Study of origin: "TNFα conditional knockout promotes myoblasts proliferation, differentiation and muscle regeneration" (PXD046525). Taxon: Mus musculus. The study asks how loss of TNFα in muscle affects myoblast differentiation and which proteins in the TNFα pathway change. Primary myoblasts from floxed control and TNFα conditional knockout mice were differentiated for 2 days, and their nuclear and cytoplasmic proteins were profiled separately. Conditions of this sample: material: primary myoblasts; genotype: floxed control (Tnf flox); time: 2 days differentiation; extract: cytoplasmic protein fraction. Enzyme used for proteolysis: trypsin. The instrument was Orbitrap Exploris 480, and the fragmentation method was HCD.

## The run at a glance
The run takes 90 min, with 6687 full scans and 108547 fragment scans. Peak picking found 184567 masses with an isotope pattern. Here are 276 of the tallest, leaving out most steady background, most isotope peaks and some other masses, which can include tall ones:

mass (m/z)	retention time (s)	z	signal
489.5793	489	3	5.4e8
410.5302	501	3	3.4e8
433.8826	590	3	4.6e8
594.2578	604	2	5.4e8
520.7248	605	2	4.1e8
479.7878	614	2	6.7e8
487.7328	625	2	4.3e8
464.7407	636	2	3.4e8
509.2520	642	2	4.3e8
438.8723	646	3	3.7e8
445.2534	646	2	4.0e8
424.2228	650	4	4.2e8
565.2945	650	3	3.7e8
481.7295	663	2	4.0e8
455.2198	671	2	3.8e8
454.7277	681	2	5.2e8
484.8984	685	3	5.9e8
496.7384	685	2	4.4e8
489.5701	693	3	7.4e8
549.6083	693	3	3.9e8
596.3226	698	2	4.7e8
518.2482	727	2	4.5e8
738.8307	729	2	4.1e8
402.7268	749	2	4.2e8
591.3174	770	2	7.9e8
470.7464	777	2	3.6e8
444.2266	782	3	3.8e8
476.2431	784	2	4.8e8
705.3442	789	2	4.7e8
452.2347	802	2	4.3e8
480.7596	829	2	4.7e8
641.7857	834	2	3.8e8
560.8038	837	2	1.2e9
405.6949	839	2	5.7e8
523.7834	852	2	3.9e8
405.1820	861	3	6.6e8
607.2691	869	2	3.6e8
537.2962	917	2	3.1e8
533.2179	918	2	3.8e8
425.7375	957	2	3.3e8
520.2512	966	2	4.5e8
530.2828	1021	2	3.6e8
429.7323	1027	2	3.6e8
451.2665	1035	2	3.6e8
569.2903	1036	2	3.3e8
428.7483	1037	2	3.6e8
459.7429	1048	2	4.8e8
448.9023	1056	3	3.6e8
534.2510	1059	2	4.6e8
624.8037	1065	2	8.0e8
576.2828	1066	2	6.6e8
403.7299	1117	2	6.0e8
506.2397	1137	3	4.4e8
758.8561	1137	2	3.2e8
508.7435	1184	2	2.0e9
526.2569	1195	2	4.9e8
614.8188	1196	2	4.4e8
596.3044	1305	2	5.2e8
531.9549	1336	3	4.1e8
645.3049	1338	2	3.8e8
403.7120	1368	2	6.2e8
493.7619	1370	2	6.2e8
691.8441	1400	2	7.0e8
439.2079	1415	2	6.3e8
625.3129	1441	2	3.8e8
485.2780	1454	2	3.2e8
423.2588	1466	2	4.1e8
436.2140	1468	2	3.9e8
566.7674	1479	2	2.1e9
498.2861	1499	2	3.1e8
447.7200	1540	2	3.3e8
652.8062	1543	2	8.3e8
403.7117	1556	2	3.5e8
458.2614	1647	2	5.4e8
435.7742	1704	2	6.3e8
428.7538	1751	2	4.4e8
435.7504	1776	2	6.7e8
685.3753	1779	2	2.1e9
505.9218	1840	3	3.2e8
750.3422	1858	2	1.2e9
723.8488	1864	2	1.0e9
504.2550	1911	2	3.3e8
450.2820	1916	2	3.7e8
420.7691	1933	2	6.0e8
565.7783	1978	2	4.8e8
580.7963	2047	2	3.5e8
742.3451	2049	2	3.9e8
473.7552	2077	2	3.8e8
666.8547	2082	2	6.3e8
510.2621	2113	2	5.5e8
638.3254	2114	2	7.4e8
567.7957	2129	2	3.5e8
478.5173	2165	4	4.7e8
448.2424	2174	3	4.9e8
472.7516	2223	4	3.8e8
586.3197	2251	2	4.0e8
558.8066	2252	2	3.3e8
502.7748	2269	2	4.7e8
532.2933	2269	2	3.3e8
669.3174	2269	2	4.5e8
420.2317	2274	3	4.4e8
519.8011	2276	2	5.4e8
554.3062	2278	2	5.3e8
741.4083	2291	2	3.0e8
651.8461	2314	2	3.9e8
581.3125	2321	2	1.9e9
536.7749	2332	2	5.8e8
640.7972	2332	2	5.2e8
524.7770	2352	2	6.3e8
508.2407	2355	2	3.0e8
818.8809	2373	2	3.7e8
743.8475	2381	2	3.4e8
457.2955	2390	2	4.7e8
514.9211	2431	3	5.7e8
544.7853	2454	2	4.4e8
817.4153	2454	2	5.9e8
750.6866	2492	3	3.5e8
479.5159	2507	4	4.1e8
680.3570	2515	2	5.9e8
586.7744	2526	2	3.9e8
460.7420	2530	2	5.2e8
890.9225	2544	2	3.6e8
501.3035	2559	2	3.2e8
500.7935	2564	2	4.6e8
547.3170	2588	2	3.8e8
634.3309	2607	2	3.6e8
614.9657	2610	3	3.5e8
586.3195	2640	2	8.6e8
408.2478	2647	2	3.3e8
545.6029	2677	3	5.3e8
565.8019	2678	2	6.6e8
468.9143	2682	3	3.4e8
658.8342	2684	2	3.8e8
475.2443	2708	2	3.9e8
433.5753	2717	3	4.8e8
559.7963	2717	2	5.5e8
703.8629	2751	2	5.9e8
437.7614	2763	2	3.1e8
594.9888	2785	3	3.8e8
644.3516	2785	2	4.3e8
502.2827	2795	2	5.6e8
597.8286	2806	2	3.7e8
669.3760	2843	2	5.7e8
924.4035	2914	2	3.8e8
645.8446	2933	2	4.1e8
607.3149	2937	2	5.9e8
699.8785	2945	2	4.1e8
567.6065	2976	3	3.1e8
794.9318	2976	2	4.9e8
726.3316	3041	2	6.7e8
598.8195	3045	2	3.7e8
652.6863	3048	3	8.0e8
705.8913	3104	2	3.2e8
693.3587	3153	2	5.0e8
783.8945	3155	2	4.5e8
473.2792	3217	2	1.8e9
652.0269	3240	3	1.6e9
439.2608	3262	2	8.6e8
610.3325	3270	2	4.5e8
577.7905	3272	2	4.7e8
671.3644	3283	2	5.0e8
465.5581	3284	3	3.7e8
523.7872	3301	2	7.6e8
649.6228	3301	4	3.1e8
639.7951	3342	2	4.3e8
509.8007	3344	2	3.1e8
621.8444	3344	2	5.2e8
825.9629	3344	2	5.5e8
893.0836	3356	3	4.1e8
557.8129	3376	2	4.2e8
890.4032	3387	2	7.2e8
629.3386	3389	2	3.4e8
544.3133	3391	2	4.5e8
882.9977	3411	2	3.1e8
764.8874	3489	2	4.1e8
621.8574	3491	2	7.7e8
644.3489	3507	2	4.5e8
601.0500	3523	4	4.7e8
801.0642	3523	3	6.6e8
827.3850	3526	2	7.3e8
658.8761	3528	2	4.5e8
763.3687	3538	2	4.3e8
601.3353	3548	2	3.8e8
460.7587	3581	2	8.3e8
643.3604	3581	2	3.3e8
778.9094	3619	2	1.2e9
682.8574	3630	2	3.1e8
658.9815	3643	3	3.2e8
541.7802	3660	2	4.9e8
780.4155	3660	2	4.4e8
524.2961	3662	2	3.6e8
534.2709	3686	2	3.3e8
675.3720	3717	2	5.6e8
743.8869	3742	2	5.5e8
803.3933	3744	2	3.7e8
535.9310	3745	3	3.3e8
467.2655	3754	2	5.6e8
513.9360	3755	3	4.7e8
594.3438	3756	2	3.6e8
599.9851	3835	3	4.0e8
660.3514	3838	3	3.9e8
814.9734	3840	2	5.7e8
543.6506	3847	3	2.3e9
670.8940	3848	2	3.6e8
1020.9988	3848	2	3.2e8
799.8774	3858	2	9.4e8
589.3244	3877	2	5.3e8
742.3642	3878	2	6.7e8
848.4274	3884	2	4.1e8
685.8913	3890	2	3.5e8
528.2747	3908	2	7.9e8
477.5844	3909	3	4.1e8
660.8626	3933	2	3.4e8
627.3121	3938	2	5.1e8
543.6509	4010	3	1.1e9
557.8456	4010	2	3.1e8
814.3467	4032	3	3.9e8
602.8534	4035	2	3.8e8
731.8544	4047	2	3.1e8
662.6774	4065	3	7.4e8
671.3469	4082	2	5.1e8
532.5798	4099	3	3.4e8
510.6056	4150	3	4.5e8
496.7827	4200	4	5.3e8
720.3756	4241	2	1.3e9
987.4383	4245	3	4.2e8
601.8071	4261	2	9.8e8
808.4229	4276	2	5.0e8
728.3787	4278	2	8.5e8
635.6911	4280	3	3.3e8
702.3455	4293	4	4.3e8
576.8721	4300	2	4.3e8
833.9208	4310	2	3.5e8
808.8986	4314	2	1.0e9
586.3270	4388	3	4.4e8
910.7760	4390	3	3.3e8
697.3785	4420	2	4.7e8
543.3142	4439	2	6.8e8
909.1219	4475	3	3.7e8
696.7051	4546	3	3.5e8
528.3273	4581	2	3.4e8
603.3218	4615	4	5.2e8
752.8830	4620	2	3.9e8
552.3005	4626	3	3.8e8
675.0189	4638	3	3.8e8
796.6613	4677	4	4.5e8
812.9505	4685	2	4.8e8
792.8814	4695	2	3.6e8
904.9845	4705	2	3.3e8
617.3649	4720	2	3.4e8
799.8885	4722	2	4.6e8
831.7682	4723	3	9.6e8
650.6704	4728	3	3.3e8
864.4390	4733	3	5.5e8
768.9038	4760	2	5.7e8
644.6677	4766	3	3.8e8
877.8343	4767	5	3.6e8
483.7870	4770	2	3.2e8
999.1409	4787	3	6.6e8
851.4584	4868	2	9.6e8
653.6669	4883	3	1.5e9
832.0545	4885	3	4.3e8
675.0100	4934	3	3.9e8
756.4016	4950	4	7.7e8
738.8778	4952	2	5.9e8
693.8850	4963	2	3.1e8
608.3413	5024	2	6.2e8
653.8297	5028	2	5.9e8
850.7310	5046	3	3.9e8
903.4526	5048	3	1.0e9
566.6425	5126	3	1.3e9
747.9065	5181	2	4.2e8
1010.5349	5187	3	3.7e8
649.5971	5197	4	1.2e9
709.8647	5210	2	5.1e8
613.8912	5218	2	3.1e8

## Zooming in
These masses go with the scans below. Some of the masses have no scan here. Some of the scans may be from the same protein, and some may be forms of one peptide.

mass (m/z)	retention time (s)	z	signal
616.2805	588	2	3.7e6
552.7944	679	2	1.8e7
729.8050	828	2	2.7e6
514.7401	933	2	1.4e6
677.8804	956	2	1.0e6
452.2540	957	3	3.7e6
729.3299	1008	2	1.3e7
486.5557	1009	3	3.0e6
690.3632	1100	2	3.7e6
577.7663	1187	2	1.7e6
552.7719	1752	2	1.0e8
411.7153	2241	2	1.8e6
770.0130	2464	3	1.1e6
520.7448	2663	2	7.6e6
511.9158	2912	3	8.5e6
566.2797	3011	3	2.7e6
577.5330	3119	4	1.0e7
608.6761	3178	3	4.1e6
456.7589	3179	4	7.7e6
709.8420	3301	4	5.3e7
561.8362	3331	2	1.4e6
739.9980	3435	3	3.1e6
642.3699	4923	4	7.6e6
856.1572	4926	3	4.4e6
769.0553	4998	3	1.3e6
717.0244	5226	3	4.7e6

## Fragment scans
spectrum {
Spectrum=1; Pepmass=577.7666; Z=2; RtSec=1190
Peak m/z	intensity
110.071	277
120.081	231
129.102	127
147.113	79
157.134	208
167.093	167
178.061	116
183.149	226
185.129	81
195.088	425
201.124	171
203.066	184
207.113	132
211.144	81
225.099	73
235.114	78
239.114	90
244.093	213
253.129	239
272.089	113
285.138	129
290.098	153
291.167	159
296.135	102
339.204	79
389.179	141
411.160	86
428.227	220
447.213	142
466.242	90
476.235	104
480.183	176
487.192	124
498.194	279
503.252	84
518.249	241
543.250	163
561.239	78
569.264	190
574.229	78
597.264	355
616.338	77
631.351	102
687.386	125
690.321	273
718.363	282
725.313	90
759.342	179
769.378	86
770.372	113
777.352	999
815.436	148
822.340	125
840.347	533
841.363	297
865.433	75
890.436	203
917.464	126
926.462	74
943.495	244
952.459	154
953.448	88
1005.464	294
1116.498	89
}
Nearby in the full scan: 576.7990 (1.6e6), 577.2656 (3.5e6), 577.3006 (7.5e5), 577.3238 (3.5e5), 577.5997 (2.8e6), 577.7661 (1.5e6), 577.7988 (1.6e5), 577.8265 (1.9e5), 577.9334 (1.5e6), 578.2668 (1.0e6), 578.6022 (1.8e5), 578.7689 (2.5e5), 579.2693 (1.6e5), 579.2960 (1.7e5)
Peaks accounted for: {"253.13": "y2", "447.21": "y4", "518.25": "y5", "718.36": "y7", "865.43": "y8", "952.46": "y9", "203.07": "b2", "290.10": "b3", "272.09": "b3-H2O", "110.07": "Imm-H", "120.08": "Imm-F"}
Rank 1: SDSFSIAGHPH [99%]
Protein: alpha-1,2-Mannosidase (Man1c1, Q6NXK9)
Probable co-eluting peptide: GHTDSVQDISFDHSGK (3+), giving y1 147.11, b2 195.09, y3 291.17, b3 296.14, b4 411.16, y4 428.23, b5 498.19, y5 543.25, b6 597.26, y6 690.32, y7 777.35, b8 840.35, y8 890.44, y9 1005.46

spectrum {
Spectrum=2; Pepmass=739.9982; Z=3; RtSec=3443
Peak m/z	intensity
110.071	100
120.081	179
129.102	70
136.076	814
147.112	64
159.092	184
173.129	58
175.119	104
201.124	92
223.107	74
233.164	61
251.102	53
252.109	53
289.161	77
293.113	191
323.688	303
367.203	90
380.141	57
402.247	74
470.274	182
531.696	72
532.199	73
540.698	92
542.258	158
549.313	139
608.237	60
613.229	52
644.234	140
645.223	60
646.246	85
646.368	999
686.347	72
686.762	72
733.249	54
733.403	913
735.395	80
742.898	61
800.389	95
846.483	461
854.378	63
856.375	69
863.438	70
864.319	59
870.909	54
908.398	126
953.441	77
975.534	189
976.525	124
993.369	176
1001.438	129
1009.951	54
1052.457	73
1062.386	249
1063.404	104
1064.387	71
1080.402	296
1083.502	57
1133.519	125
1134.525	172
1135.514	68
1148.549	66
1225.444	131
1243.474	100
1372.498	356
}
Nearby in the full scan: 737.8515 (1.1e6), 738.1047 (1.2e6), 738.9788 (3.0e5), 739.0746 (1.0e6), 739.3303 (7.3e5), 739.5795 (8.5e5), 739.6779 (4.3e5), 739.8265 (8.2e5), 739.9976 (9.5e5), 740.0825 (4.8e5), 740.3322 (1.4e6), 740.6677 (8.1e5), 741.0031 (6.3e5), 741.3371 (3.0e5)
Peaks accounted for: {"175.12": "y1", "289.16": "y2", "402.25": "y3", "549.31": "y4", "646.37": "y5", "323.69": "y5^2", "733.40": "y6", "367.20": "y6^2", "846.48": "y7", "975.53": "y8", "293.11": "b2", "380.14": "b3", "646.25": "b5", "864.32": "b7", "993.37": "b8", "1080.40": "b9", "540.70": "b9^2", "1243.47": "b10", "1372.50": "b11", "686.76": "b11^2", "1062.39": "b9-H2O", "531.70": "b9-H2O^2", "1225.44": "b10-H2O", "613.23": "b10-H2O^2", "173.13": "IS-CO internal", "201.12": "IS internal", "223.11": "SY-CO internal", "251.10": "SY internal", "110.07": "Imm-H", "120.08": "Imm-F", "136.08": "Imm-Y", "532.20": "b9-H2O^2 M+1"}
Rank 1: YESHESMESYEISPFINR [99%]
Protein: Matrix Gla protein (Mgp, P19788)

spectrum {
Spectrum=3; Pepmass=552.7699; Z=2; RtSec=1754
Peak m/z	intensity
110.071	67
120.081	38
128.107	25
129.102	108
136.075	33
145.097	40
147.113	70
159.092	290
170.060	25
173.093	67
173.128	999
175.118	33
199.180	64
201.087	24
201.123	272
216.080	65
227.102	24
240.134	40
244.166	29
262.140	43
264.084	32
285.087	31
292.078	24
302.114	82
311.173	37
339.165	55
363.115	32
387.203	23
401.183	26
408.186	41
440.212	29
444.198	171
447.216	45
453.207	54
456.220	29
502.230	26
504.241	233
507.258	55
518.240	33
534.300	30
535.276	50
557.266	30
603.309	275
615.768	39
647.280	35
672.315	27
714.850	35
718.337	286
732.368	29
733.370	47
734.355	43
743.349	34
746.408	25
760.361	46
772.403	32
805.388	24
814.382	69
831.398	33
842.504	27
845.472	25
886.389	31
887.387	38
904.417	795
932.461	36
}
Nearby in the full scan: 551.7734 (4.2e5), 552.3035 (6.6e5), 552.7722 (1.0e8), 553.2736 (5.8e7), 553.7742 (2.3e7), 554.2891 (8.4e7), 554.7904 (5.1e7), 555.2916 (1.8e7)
Peaks accounted for: {"175.12": "y1", "387.20": "y3", "518.24": "y4", "647.28": "y5", "760.36": "y6", "831.40": "y7", "932.46": "y8", "173.09": "b2", "718.34": "b7", "743.35": "y6-NH3", "814.38": "y7-NH3", "145.10": "a2"}
Rank 1: TATALEMPDR [90%]
Protein: SH2B adapter protein 1 (Sh2b1, Q91ZM2)

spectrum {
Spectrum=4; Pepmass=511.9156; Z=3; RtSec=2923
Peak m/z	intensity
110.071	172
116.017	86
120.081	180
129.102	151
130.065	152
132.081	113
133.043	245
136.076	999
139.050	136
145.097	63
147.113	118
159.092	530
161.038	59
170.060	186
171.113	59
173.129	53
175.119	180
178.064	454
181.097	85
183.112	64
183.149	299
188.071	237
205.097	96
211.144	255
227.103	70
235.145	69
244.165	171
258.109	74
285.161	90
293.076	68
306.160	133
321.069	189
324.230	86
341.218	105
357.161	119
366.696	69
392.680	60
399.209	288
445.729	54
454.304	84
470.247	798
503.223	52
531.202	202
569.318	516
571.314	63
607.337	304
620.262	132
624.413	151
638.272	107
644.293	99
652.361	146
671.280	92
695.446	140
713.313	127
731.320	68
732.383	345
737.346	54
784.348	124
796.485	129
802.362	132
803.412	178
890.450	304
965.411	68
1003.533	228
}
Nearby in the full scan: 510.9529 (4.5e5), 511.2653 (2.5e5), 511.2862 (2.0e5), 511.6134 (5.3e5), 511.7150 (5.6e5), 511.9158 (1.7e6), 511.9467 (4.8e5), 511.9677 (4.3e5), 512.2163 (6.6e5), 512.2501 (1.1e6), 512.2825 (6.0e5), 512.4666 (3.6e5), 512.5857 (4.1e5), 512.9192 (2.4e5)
Peaks accounted for: {"175.12": "y1", "399.21": "y3", "470.25": "y4", "569.32": "y5", "285.16": "y5^2", "732.38": "y6", "366.70": "y6^2", "803.41": "y7", "890.45": "y8", "445.73": "y8^2", "1003.53": "y9", "607.34": "y11^2", "321.07": "b2", "531.20": "b4", "644.29": "b5", "731.32": "b6", "802.36": "b7", "965.41": "b8", "713.31": "b6-H2O", "784.35": "b7-H2O", "133.04": "a1", "293.08": "a2", "171.11": "VA internal", "183.15": "PL-CO internal", "211.14": "PL internal", "324.23": "PLL internal", "110.07": "Imm-H", "136.08": "Imm-Y"}
Rank 1: C[+57.0215]C[+57.0215]PLLSAYVASHR [99%]
Protein: Golgi resident protein GCP60 (Acbd3, Q8BMP6)
Probable co-eluting peptide: MHGGGPTVTAGLPLPK (3+), giving y1 147.11, y2 244.17, y4 454.30, y6 624.41, b7 638.27, y7 695.45

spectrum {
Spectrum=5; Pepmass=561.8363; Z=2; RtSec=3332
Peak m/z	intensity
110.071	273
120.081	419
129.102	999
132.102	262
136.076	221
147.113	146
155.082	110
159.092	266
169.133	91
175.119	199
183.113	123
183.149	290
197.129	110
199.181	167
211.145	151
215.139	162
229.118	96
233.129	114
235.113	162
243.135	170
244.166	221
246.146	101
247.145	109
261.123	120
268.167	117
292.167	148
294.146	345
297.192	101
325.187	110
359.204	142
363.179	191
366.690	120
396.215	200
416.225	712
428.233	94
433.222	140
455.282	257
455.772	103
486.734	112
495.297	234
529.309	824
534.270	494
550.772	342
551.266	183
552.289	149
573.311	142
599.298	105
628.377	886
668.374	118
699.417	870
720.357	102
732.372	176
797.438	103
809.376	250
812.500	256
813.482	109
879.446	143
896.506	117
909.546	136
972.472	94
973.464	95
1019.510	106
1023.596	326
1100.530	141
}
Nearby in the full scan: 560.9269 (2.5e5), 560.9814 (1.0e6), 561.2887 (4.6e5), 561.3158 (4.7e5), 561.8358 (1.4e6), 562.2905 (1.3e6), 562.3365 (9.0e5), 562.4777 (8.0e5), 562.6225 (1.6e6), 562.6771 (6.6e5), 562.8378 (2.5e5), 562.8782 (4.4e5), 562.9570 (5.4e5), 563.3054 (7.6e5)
Peaks accounted for: {"175.12": "y1", "359.20": "y3", "416.23": "y4", "529.31": "y5", "628.38": "y6", "699.42": "y7", "812.50": "y8", "909.55": "y9", "455.28": "y9^2", "1023.60": "y11", "495.30": "b6", "129.10": "a2", "155.08": "GP internal", "183.15": "PL-CO internal", "211.15": "PL internal", "268.17": "GPL internal", "325.19": "GGPL internal"}
Rank 1: VGGPLAVLGPSR [99%]
Protein: SH2B adapter protein 1 (Sh2b1, Q91ZM2)

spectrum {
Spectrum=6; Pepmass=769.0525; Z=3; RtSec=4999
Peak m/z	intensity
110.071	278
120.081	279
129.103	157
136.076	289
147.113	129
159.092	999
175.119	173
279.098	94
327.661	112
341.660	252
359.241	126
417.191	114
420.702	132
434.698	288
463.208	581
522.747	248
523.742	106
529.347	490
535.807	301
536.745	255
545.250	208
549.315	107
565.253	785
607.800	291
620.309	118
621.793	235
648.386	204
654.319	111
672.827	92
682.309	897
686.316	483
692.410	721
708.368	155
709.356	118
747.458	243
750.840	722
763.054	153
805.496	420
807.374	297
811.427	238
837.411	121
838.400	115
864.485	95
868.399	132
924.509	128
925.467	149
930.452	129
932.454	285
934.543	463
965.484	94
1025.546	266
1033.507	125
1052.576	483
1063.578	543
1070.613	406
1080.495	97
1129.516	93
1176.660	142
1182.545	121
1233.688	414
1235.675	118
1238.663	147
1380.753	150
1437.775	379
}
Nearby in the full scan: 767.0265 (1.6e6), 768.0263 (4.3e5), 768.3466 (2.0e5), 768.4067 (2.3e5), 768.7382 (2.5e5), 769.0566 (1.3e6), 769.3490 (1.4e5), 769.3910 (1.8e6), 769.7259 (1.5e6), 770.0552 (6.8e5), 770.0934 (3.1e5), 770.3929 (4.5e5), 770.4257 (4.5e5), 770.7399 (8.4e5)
Peaks accounted for: {"175.12": "y1", "359.24": "y3", "529.35": "y5", "692.41": "y6", "805.50": "y7", "934.54": "y8", "1063.58": "y9", "1176.66": "y10", "1233.69": "y11", "1380.75": "y12", "1437.78": "y13", "417.19": "b3", "545.25": "b4", "682.31": "b5", "341.66": "b5^2", "868.40": "b6", "434.70": "b6^2", "463.21": "b7^2", "536.75": "b8^2", "565.25": "b9^2", "621.79": "b10^2", "686.32": "b11^2", "750.84": "b12^2", "807.37": "b13^2", "654.32": "a5", "763.05": "prec-H2O^3", "110.07": "Imm-H", "120.08": "Imm-F", "136.08": "Imm-Y", "159.09": "Imm-W"}
Rank 1: RMEQHWGFGLEELYGLALR [90%]
Protein: Golgi resident protein GCP60 (Acbd3, Q8BMP6)

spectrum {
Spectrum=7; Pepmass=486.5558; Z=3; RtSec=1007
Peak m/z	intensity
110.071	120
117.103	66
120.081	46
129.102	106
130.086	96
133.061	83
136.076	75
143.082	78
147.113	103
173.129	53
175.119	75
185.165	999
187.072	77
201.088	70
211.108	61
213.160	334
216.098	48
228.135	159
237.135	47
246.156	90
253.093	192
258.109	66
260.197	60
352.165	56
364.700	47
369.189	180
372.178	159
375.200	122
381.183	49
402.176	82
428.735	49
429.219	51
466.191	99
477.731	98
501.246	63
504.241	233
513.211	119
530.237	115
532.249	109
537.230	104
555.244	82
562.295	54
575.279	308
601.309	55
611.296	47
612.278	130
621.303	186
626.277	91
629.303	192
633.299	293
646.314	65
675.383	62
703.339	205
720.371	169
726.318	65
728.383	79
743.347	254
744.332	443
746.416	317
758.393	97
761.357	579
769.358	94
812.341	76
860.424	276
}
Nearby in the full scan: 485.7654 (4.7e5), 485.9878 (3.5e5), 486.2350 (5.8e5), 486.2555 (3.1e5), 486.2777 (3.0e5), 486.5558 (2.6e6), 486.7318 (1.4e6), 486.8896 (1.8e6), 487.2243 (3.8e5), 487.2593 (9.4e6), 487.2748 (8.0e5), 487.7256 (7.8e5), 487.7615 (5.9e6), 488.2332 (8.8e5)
Peaks accounted for: {"175.12": "y1", "246.16": "y2", "375.20": "y3", "504.24": "y4", "575.28": "y5", "646.31": "y6", "703.34": "y7", "555.24": "b6", "626.28": "b7", "812.34": "b9", "466.19": "b5-H2O", "537.23": "b6-H2O"}
Rank 1: EPGEAAAEGAAEEAR [99%]
Protein: Golgi resident protein GCP60 (Acbd3, Q8BMP6)

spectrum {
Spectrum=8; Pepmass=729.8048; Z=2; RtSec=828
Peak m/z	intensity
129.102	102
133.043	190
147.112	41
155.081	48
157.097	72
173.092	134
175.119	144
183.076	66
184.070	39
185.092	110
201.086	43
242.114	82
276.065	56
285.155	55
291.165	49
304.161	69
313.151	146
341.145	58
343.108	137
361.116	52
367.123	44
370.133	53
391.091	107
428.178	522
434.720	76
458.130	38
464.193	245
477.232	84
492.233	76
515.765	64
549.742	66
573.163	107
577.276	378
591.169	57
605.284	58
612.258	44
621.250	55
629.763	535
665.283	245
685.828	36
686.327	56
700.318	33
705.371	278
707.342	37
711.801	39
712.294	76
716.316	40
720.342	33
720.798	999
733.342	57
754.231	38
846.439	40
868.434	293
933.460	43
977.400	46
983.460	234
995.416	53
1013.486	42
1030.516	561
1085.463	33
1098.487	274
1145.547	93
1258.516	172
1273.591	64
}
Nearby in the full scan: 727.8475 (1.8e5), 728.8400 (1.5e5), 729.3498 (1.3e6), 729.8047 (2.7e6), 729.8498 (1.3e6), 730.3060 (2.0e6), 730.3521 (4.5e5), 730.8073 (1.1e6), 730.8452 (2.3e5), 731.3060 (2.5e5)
Peaks accounted for: {"175.12": "y1", "304.16": "y2", "464.19": "y3", "577.28": "y4", "705.37": "y5", "868.43": "y6", "434.72": "y6^2", "983.46": "y7", "492.23": "y7^2", "1098.49": "y8", "549.74": "y8^2", "1258.52": "y9", "629.76": "y9^2", "665.28": "y10^2", "201.09": "b2", "361.12": "b3", "591.17": "b5", "754.23": "b6", "995.42": "b8", "621.25": "y9-NH3^2", "183.08": "b2-H2O", "343.11": "b3-H2O", "458.13": "b4-H2O", "573.16": "b5-H2O", "977.40": "b8-H2O", "173.09": "a2", "720.80": "prec-H2O^2", "276.07": "C[+57.0215]D internal", "391.09": "C[+57.0215]DD internal", "133.04": "Imm-C(cam)"}
Rank 1: EAC[+57.0215]DDYKLC[+57.0215]ER [99%]
Protein: Matrix Gla protein (Mgp, P19788)

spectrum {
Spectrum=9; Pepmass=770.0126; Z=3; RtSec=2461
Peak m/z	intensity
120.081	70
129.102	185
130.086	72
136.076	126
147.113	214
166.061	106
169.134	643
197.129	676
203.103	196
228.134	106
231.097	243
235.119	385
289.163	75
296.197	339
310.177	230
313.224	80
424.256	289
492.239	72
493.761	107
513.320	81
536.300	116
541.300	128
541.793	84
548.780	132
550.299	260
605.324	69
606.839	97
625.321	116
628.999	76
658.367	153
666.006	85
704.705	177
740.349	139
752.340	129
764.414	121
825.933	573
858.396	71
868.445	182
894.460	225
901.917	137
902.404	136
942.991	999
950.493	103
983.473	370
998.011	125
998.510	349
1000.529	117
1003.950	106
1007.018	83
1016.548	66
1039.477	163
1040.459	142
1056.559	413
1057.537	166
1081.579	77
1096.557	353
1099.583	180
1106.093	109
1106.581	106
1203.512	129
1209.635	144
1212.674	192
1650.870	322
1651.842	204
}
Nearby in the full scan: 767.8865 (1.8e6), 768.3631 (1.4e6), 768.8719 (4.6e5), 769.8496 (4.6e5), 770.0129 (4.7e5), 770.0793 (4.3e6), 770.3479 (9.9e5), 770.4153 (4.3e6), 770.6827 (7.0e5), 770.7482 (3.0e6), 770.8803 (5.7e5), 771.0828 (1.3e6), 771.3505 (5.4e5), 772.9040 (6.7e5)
Peaks accounted for: {"289.16": "y2", "752.34": "y6", "1040.46": "y9", "1203.51": "y10", "858.40": "y15^2", "901.92": "y16^2", "1003.95": "y18^2", "1039.48": "y19^2", "231.10": "b2", "203.10": "a2", "120.08": "Imm-F", "136.08": "Imm-Y"}
Rank 1: TEAGFSGIQDVYSSNPNHDNR [90%]
Protein: alpha-1,2-Mannosidase (Man1c1, Q6NXK9)

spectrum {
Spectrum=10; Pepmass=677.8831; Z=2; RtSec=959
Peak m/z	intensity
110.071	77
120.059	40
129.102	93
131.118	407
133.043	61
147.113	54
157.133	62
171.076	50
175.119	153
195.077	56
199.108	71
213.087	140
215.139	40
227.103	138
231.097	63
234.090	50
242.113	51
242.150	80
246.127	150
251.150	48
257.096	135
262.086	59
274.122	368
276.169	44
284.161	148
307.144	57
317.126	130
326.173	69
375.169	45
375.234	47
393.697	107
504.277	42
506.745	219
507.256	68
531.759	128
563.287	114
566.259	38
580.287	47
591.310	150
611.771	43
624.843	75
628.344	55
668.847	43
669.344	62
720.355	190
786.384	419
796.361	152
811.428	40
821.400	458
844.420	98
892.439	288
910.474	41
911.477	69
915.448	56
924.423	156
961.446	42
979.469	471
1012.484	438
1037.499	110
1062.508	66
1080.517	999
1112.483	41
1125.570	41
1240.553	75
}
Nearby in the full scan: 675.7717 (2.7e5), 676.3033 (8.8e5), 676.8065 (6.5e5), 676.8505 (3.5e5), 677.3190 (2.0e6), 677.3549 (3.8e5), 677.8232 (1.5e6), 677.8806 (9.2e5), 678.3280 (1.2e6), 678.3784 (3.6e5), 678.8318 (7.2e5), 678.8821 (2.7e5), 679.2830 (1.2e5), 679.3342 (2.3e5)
Peaks accounted for: {"175.12": "y1", "844.42": "y7", "628.34": "y11^2", "242.15": "b3"}
Rank 1: VAALRPQEESVR [90%]
Protein: alpha-1,2-Mannosidase (Man1c1, Q6NXK9)

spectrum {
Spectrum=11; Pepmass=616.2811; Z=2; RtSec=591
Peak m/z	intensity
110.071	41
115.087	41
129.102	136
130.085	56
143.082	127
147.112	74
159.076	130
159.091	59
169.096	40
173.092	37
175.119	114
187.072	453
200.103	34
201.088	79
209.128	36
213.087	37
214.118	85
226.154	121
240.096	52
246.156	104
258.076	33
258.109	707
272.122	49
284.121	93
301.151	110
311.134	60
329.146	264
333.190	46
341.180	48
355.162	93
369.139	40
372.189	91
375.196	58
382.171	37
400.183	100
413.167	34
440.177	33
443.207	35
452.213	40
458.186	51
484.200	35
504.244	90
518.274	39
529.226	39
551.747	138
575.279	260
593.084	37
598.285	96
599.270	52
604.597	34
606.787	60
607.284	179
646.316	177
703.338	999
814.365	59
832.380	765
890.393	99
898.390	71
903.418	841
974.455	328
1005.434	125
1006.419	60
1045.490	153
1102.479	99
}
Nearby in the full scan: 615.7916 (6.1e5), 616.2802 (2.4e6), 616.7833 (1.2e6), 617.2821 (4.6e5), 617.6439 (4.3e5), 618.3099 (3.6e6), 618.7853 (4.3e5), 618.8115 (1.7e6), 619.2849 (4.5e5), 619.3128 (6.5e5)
Compared with scan 7, the neutral mass is about 226.10 Da lighter. The peaks in common include scan 7's y1, y2, y3, y4, y5, y6 and y7. Shifted by that mass: scan 7's b6 to 329.15 (b4 here), b7 to 400.18 (b5 here).
Peaks accounted for: {"175.12": "y1", "246.16": "y2", "375.20": "y3", "504.24": "y4", "575.28": "y5", "646.32": "y6", "703.34": "y7", "832.38": "y8", "903.42": "y9", "452.21": "y9^2", "974.46": "y10", "1045.49": "y11", "187.07": "b2", "258.11": "b3", "329.15": "b4", "400.18": "b5", "529.23": "b6", "814.37": "y8-H2O", "443.21": "y9-H2O^2", "240.10": "b3-H2O", "311.13": "b4-H2O", "382.17": "b5-H2O", "159.08": "a2", "301.15": "a4", "372.19": "a5", "115.09": "AA-CO internal", "143.08": "AA internal", "173.09": "EA-CO internal", "200.10": "GAA internal", "201.09": "EA internal", "214.12": "AAA internal", "272.12": "EAA internal"}
Rank 1: GEAAAEGAAEEAR [99%]
Protein: Golgi resident protein GCP60 (Acbd3, Q8BMP6)

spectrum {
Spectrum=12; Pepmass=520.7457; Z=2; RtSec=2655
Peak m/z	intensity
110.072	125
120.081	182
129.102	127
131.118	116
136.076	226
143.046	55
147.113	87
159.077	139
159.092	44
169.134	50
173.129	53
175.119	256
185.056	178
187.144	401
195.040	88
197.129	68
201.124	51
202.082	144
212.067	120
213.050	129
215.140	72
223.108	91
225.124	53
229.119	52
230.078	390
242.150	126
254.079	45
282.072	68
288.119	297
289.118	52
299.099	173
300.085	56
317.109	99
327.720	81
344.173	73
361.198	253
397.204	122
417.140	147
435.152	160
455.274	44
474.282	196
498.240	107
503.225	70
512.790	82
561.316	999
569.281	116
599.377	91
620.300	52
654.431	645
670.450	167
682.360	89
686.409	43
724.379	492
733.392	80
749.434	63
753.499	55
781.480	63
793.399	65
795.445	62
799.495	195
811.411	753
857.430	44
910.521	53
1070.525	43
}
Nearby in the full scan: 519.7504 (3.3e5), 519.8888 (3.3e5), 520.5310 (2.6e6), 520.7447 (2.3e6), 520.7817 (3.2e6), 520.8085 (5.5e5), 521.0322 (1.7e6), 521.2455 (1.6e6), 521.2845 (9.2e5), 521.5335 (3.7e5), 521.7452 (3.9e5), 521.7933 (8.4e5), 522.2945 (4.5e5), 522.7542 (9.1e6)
Peaks accounted for: {"175.12": "y1", "361.20": "y2", "474.28": "y3", "561.32": "y4", "724.38": "y5", "811.41": "y6", "230.08": "b2", "317.11": "b3", "344.17": "y2-NH3", "793.40": "y6-H2O", "397.20": "y6-H2O^2", "212.07": "b2-H2O", "213.05": "b2-NH3", "299.10": "b3-H2O", "300.09": "b3-NH3", "202.08": "a2", "289.12": "a3", "173.13": "SL-CO internal", "201.12": "SL internal", "136.08": "Imm-Y", "159.09": "Imm-W"}
Rank 1: DNSYSLWR [99%]
Protein: Golgi resident protein GCP60 (Acbd3, Q8BMP6)

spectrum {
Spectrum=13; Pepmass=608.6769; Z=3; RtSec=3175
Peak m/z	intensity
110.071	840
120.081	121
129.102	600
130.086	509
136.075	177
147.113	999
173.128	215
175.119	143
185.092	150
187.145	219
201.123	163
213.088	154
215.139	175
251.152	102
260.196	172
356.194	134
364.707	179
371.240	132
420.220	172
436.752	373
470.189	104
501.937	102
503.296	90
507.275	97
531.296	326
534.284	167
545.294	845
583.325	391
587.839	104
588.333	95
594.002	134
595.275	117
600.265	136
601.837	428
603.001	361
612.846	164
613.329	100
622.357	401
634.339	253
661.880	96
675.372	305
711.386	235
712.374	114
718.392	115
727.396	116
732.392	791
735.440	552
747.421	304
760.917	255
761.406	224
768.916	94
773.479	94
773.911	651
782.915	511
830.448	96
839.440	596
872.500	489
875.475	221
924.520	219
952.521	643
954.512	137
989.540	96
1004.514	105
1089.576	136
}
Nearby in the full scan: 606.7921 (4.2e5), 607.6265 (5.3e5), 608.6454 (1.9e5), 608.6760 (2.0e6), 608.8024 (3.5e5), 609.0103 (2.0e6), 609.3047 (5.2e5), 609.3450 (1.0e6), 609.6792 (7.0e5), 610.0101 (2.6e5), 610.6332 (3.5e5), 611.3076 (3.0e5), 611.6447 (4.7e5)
Peaks accounted for: {"147.11": "y1", "260.20": "y2", "622.36": "y5", "735.44": "y6", "872.50": "y7", "436.75": "y7^2", "727.40": "y12^2", "215.14": "b2", "371.24": "b3", "583.33": "b5", "711.39": "b6", "356.19": "b6^2", "839.44": "b7", "420.22": "b7^2", "952.52": "b8", "1089.58": "b9", "545.29": "b9^2", "601.84": "b10^2", "675.37": "b11^2", "732.39": "b12^2", "782.92": "b13^2", "129.10": "y1-H2O", "130.09": "y1-NH3", "612.85": "y10-NH3^2", "718.39": "y12-H2O^2", "773.91": "b13-H2O^2", "830.45": "b14-H2O^2", "187.15": "a2", "603.00": "prec-NH3^3", "185.09": "PD-CO internal", "213.09": "PD internal", "251.15": "LH internal", "110.07": "Imm-H", "120.08": "Imm-F"}
Rank 1: TLRPDQQLHIFNTLK [99%]
Protein: Phosphatidate cytidylyltransferase 2 (Cds2, Q99L43)

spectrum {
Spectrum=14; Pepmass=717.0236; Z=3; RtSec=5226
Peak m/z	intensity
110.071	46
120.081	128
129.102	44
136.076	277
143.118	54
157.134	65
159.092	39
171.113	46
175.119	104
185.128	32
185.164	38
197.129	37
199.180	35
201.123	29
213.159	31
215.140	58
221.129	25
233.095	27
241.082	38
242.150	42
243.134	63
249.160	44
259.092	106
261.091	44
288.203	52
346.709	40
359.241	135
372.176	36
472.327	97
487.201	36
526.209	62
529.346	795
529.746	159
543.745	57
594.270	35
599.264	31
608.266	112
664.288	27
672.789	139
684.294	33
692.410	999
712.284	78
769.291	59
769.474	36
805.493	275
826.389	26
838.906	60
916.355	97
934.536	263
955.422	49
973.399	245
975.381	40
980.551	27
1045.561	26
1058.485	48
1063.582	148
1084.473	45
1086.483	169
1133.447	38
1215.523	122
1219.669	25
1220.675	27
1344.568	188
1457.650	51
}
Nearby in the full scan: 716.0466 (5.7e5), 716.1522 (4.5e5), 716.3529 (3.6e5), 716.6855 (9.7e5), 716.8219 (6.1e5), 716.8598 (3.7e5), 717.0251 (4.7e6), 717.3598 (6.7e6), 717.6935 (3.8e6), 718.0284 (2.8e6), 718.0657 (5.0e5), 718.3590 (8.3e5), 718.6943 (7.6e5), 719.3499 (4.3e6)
Relative to scan 6, the neutral mass is about 156.09 Da lighter. Shared peaks include scan 6's y1, y3, y5, y6, y7, y8 and y9. Moved by the same mass, divided by the ion's charge: that scan's b5 to 526.21 (b4 here), b9^2 to 487.20 (b8^2 here), b10^2 to 543.75 (b9^2 here), b11^2 to 608.27 (b10^2 here), b12^2 to 672.79 (b11^2 here).
Peaks accounted for: {"175.12": "y1", "288.20": "y2", "359.24": "y3", "472.33": "y4", "529.35": "y5", "692.41": "y6", "346.71": "y6^2", "805.49": "y7", "934.54": "y8", "1063.58": "y9", "261.09": "b2", "526.21": "b4", "712.28": "b5", "973.40": "b8", "487.20": "b8^2", "1086.48": "b9", "543.75": "b9^2", "1215.52": "b10", "608.27": "b10^2", "1344.57": "b11", "672.79": "b11^2", "1457.65": "b12", "1045.56": "y9-H2O", "599.26": "b10-H2O^2", "233.10": "a2", "684.29": "a5", "1058.49": "a9", "143.12": "GL-CO internal", "157.13": "LA-CO internal", "171.11": "GL internal", "185.13": "LA internal", "215.14": "LE-CO internal", "241.08": "EE-H2O internal", "242.15": "GLA internal", "243.13": "LE internal", "259.09": "EE internal", "372.18": "LEE internal", "110.07": "Imm-H", "120.08": "Imm-F", "136.08": "Imm-Y", "159.09": "Imm-W"}
Rank 1: MEQHWGFGLEELYGLALR [99%]
Protein: Golgi resident protein GCP60 (Acbd3, Q8BMP6)

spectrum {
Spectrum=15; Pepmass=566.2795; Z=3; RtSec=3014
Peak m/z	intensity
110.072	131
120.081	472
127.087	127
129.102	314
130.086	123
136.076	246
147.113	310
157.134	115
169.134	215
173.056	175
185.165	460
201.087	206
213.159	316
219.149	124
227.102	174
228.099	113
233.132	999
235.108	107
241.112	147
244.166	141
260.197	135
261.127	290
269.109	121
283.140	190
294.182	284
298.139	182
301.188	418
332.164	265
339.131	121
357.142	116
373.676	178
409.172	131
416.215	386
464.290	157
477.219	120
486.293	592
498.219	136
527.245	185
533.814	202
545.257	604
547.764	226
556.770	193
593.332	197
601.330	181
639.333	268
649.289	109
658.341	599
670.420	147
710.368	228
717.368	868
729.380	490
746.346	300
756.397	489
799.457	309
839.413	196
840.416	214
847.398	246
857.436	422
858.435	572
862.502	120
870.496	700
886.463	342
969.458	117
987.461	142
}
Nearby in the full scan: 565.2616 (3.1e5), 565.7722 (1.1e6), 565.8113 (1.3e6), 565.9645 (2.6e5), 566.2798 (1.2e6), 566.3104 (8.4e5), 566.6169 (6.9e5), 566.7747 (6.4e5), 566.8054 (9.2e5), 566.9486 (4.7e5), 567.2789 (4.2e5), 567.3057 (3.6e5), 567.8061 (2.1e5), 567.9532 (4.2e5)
Peaks accounted for: {"147.11": "y1", "244.17": "y2", "301.19": "y3", "416.22": "y4", "545.26": "y5", "658.34": "y6", "729.38": "y7", "987.46": "y9", "213.16": "b2", "639.33": "b6", "710.37": "b7", "839.41": "b8", "129.10": "y1-H2O", "130.09": "y1-NH3", "527.25": "y5-H2O", "840.42": "y8-H2O", "969.46": "y9-H2O", "185.17": "a2", "298.14": "PEA internal", "498.22": "PEAAE internal"}
Rank 1: VLEPEAAEEALEN[+0.9840]GPK [99%]
Protein: Golgi resident protein GCP60 (Acbd3, Q8BMP6)

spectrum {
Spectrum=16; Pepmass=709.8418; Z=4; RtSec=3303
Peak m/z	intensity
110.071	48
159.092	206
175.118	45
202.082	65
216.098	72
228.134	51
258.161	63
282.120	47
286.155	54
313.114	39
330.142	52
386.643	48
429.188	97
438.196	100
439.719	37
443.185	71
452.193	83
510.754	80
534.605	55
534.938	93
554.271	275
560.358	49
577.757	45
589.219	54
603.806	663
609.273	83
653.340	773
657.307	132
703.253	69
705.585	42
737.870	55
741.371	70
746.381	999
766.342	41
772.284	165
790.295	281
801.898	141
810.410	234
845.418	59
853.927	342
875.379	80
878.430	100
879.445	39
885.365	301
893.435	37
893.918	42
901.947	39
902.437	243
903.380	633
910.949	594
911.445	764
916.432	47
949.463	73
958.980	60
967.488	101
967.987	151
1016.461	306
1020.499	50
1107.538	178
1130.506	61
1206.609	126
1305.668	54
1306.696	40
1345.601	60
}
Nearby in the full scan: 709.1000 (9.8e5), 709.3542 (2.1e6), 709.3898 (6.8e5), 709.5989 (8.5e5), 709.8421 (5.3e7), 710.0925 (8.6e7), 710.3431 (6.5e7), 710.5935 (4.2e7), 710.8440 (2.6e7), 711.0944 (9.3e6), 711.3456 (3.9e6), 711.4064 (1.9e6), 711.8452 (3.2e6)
Peaks accounted for: no assignments
Rank 1: unassigned

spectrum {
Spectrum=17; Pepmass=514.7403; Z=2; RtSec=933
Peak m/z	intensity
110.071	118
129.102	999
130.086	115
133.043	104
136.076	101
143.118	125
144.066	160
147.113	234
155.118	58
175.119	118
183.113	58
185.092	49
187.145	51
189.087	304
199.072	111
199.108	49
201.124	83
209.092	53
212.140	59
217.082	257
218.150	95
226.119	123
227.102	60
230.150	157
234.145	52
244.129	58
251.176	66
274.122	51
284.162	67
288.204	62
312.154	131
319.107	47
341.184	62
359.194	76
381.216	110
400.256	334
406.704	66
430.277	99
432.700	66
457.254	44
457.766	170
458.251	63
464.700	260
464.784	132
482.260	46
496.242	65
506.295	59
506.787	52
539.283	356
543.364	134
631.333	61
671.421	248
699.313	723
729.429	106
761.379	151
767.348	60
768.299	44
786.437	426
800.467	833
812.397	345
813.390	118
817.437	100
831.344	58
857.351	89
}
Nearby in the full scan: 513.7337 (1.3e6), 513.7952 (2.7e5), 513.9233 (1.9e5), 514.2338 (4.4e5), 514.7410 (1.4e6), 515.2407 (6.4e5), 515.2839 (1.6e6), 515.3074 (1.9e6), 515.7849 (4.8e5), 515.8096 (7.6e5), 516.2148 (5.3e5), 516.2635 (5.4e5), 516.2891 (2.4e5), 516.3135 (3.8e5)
Peaks accounted for: {"147.11": "y1", "218.15": "y2", "381.22": "y3", "482.26": "y4", "539.28": "y5", "699.31": "y6", "812.40": "y7", "406.70": "y7^2", "217.08": "b2", "129.10": "y1-H2O", "130.09": "y1-NH3", "201.12": "y2-NH3", "199.07": "b2-H2O", "312.15": "b3-H2O", "189.09": "a2", "319.11": "C[+57.0215]GT internal", "133.04": "Imm-C(cam)", "136.08": "Imm-Y"}
Rank 1: DTLC[+57.0215]GTYAK [99%]
Protein: LHFPL tetraspan subfamily member 2 protein (Lhfpl2, Q8BGA2)
Probable co-eluting peptide: TKEQLAALR (2+), giving y1 175.12, b2 230.15, y2 288.20, b3 359.19, y4 430.28, y5 543.36, y6 671.42, y7 800.47

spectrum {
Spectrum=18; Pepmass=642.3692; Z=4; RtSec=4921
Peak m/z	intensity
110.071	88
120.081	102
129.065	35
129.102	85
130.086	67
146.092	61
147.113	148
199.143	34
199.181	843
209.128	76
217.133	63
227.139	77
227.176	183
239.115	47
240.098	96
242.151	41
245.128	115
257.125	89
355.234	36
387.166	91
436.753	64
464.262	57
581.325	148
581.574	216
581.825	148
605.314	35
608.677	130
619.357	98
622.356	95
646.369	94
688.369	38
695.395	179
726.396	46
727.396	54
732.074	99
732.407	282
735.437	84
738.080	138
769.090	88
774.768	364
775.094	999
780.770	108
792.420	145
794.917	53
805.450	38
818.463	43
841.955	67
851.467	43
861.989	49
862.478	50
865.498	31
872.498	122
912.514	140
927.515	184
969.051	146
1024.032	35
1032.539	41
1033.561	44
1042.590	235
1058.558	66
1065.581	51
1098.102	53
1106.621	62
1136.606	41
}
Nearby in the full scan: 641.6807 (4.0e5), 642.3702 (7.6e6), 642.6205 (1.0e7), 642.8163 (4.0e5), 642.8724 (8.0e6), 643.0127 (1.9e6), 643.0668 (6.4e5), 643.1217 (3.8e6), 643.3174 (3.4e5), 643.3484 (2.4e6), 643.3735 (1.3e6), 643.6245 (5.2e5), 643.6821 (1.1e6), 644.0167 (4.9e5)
Relative to scan 13, this peptide measures about 742.44 Da heavier. Shared peaks include that scan's y1, y5, y6, y7, y7^2 and y12^2.
Peaks accounted for: {"147.11": "y1", "622.36": "y5", "735.44": "y6", "872.50": "y7", "436.75": "y7^2", "727.40": "y12^2", "805.45": "y13^2", "861.99": "y14^2", "912.51": "y15^2", "608.68": "y15^3", "969.05": "y16^2", "646.37": "y16^3", "1042.59": "y17^2", "695.40": "y17^3", "1106.62": "y18^2", "738.08": "y18^3", "780.77": "y19^3", "818.46": "y20^3", "227.18": "b2", "355.23": "b3", "129.10": "y1-H2O", "130.09": "y1-NH3", "1098.10": "y18-NH3^2", "199.18": "a2", "242.15": "IQ internal", "257.13": "QQ internal", "110.07": "Imm-H", "120.08": "Imm-F"}
Rank 1: LIQQFLTLRPDQQLHIFNTLK [99%]
Protein: Phosphatidate cytidylyltransferase 2 (Cds2, Q99L43)

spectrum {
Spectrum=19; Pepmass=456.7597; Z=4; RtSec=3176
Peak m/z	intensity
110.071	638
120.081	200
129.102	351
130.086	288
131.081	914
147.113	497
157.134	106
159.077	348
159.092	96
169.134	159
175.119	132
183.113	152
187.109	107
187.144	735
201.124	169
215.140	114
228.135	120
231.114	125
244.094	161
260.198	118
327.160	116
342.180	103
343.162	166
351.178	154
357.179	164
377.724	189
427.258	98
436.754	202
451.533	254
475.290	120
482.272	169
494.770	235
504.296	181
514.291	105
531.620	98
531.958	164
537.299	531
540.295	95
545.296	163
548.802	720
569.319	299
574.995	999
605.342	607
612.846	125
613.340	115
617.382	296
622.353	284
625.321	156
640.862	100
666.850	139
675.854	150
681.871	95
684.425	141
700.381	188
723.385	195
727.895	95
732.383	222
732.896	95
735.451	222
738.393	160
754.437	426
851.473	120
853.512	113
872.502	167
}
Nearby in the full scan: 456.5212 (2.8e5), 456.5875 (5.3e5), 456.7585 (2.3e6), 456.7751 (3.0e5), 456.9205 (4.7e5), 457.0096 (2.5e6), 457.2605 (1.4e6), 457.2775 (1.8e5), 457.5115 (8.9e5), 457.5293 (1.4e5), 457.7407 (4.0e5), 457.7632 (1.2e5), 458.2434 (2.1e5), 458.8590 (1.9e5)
The same neutral mass as scan 13, in a different charge state and at about the same time. The peaks in common include that scan's b9^2, b12^2, y1, y2, y5, y6, y7 and y7^2.
Peaks accounted for: {"147.11": "y1", "260.20": "y2", "475.29": "y4", "622.35": "y5", "735.45": "y6", "872.50": "y7", "436.75": "y7^2", "537.30": "y13^3", "575.00": "y14^3", "215.14": "b2", "545.30": "b9^2", "732.38": "b12^2", "129.10": "y1-H2O", "130.09": "y1-NH3", "612.85": "y10-NH3^2", "666.85": "b11-NH3^2", "723.39": "b12-H2O^2", "187.14": "a2", "244.09": "DQ internal", "482.27": "LRPD internal", "110.07": "Imm-H", "120.08": "Imm-F"}
Rank 1: TLRPDQQLHIFNTLK [99%]
Protein: Phosphatidate cytidylyltransferase 2 (Cds2, Q99L43)

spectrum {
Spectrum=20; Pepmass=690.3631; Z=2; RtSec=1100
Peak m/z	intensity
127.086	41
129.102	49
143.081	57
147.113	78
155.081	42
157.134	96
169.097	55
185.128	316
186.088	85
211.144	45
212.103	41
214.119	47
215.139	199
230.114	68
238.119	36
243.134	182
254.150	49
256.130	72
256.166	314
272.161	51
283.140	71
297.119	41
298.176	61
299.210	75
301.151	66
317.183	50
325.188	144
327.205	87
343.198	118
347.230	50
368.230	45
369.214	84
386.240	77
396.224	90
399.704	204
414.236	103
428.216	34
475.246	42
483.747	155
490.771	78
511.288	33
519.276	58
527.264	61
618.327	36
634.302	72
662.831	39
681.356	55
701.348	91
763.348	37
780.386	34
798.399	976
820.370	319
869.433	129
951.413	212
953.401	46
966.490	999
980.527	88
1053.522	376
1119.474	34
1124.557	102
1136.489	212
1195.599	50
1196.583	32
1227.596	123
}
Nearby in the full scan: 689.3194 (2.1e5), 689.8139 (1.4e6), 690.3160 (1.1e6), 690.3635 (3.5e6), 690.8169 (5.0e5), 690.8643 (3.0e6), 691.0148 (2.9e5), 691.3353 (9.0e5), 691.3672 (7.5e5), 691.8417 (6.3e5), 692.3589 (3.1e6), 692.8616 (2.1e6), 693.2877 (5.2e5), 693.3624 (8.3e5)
Peaks accounted for: {"147.11": "y1", "475.25": "y4", "701.35": "y6", "798.40": "y7", "399.70": "y7^2", "869.43": "y8", "966.49": "y9", "483.75": "y9^2", "1053.52": "y10", "527.26": "y10^2", "1124.56": "y11", "1195.60": "y12", "185.13": "b2", "256.17": "b3", "327.21": "b4", "414.24": "b5", "511.29": "b6", "129.10": "y1-H2O", "780.39": "y7-H2O", "396.22": "b5-H2O", "157.13": "a2", "299.21": "a4", "386.24": "a5", "681.36": "prec-H2O^2", "143.08": "AA internal", "169.10": "PA internal", "212.10": "AAS-H2O internal", "214.12": "AAA internal", "230.11": "AAS internal", "238.12": "ASP-H2O internal", "256.13": "ASP internal", "301.15": "AAAS internal"}
Rank 1: LAAASPAPPEAQEK [99%]
Protein: Cytochrome c oxidase copper chaperone (Cox17, P56394)

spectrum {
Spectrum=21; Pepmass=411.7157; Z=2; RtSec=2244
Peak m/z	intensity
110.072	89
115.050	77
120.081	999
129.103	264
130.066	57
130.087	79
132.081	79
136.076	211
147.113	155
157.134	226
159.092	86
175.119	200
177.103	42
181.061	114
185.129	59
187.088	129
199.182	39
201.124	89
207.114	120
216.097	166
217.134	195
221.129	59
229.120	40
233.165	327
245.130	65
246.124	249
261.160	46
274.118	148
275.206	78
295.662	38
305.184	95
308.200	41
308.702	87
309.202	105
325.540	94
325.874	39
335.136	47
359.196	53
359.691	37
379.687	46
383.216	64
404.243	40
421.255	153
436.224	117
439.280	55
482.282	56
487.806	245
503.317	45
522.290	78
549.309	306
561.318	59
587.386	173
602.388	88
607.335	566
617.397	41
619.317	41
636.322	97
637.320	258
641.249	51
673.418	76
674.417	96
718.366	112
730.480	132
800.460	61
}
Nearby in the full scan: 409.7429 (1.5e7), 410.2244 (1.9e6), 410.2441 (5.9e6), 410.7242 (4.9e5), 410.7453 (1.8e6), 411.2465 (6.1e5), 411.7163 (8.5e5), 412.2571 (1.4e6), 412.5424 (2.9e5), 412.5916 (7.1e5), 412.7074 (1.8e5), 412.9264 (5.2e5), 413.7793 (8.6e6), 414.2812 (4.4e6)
Peaks accounted for: {"147.11": "y1", "305.18": "y3", "436.22": "y4", "549.31": "y5", "274.12": "b2", "129.10": "y1-H2O", "130.09": "y1-NH3", "201.12": "y2-NH3", "718.37": "y6-NH3", "359.20": "y6-H2O^2", "246.12": "a2", "159.09": "Imm-W"}
Rank 1: SWLMSAK [90%]
Protein: alpha-1,2-Mannosidase (Man1c1, Q6NXK9)

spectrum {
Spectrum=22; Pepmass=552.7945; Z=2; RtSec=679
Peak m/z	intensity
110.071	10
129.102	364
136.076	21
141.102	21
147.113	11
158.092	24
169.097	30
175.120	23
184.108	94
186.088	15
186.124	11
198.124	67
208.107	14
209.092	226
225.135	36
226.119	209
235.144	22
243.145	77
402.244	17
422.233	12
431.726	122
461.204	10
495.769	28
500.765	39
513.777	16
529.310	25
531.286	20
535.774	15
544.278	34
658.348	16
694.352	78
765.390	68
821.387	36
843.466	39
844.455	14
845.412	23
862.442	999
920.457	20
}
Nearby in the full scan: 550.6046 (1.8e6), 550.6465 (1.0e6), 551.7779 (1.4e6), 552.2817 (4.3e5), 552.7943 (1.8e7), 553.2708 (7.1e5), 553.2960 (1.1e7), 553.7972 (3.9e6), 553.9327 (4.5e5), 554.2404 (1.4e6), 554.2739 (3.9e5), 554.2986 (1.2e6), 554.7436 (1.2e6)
Peaks accounted for: {"175.12": "y1", "402.24": "y3", "531.29": "y4", "694.35": "y5", "765.39": "y6", "862.44": "y7", "431.73": "y7^2", "495.77": "y8^2", "243.15": "b2", "158.09": "y1-NH3", "845.41": "y7-NH3", "225.14": "b2-H2O", "226.12": "b2-NH3", "544.28": "prec-NH3^2", "141.10": "PA-CO internal", "169.10": "PA internal", "461.20": "PAYE internal", "136.08": "Imm-Y"}
Rank 1: NKPAYEINR [99%]
Protein: Matrix Gla protein (Mgp, P19788)

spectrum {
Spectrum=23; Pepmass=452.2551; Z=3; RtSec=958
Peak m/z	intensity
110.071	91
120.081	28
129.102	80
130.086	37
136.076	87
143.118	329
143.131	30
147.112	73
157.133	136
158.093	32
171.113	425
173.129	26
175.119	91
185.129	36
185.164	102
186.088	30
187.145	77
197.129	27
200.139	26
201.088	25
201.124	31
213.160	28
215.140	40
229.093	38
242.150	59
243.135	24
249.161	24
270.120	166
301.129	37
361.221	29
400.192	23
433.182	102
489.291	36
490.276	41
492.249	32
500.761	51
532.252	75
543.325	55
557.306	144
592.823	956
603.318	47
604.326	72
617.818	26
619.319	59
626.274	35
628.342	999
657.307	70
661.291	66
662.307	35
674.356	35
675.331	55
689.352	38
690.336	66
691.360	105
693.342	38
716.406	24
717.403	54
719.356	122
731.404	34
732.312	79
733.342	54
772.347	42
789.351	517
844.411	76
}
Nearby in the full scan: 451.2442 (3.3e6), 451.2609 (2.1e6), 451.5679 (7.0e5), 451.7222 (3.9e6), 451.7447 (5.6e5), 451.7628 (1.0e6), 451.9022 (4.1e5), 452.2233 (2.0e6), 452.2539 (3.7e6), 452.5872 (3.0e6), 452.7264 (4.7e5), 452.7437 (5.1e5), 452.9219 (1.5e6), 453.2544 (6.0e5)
The same neutral mass as scan 10, in a different charge state and at about the same time. Recurring here: scan 10's b3, y1, y7 and y11^2.
Peaks accounted for: {"175.12": "y1", "361.22": "y3", "844.41": "y7", "500.76": "y8^2", "557.31": "y9^2", "592.82": "y10^2", "628.34": "y11^2", "171.11": "b2", "242.15": "b3", "158.09": "y1-NH3", "492.25": "y8-NH3^2", "143.12": "a2", "157.13": "AL-CO internal", "185.13": "AL internal"}
Rank 1: VAALRPQEESVR [99%]
Protein: alpha-1,2-Mannosidase (Man1c1, Q6NXK9)

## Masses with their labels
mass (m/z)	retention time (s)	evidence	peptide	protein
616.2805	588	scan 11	GEAAAEGAAEEAR	Acbd3
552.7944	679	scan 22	NKPAYEINR	Mgp
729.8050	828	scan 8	EAC[+57.0215]DDYKLC[+57.0215]ER	Mgp
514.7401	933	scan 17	DTLC[+57.0215]GTYAK	Lhfpl2
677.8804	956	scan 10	VAALRPQEESVR	Man1c1
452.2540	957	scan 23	VAALRPQEESVR	Man1c1
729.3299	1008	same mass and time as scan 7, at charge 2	EPGEAAAEGAAEEAR	Acbd3
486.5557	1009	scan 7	EPGEAAAEGAAEEAR	Acbd3
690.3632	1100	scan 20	LAAASPAPPEAQEK	Cox17
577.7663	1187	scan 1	SDSFSIAGHPH	Man1c1
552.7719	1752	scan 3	TATALEMPDR	Sh2b1
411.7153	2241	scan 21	SWLMSAK	Man1c1
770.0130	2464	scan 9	TEAGFSGIQDVYSSNPNHDNR	Man1c1
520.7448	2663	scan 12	DNSYSLWR	Acbd3
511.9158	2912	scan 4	C[+57.0215]C[+57.0215]PLLSAYVASHR	Acbd3
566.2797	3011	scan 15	VLEPEAAEEALEN[+0.9840]GPK	Acbd3
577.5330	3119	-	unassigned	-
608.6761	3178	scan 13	TLRPDQQLHIFNTLK	Cds2
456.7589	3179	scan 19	TLRPDQQLHIFNTLK	Cds2
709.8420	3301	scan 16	unassigned	-
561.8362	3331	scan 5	VGGPLAVLGPSR	Sh2b1
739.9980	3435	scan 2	YESHESMESYEISPFINR	Mgp
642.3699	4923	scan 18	LIQQFLTLRPDQQLHIFNTLK	Cds2
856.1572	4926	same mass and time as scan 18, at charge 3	LIQQFLTLRPDQQLHIFNTLK	Cds2
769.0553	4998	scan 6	RMEQHWGFGLEELYGLALR	Acbd3
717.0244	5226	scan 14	MEQHWGFGLEELYGLALR	Acbd3

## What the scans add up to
- Scans 1, 9, 10, 21 and 23: 4 peptides of alpha-1,2-Mannosidase (Man1c1, Q6NXK9). These scans cover residues 124-135, 394-400, 553-573 and 615-625 of its 625 residues.
- Scans 2, 8 and 22: 3 peptides of Matrix Gla protein (Mgp, P19788). These scans cover residues 20-37 and 62-81 of its 104 residues.
- Scans 3 and 5: 2 peptides of SH2B adapter protein 1 (Sh2b1, Q91ZM2). These scans cover residues 114-125 and 331-340 of its 756 residues.
- Scans 4, 6, 7, 11, 12, 14 and 15: 7 peptides of Golgi resident protein GCP60 (Acbd3, Q8BMP6). These scans cover residues 56-89, 165-177, 345-360 and 506-513 of its 525 residues.
- Scans 13, 18 and 19: 2 peptides of Phosphatidate cytidylyltransferase 2 (Cds2, Q99L43). These scans cover residues 408-428 of its 444 residues.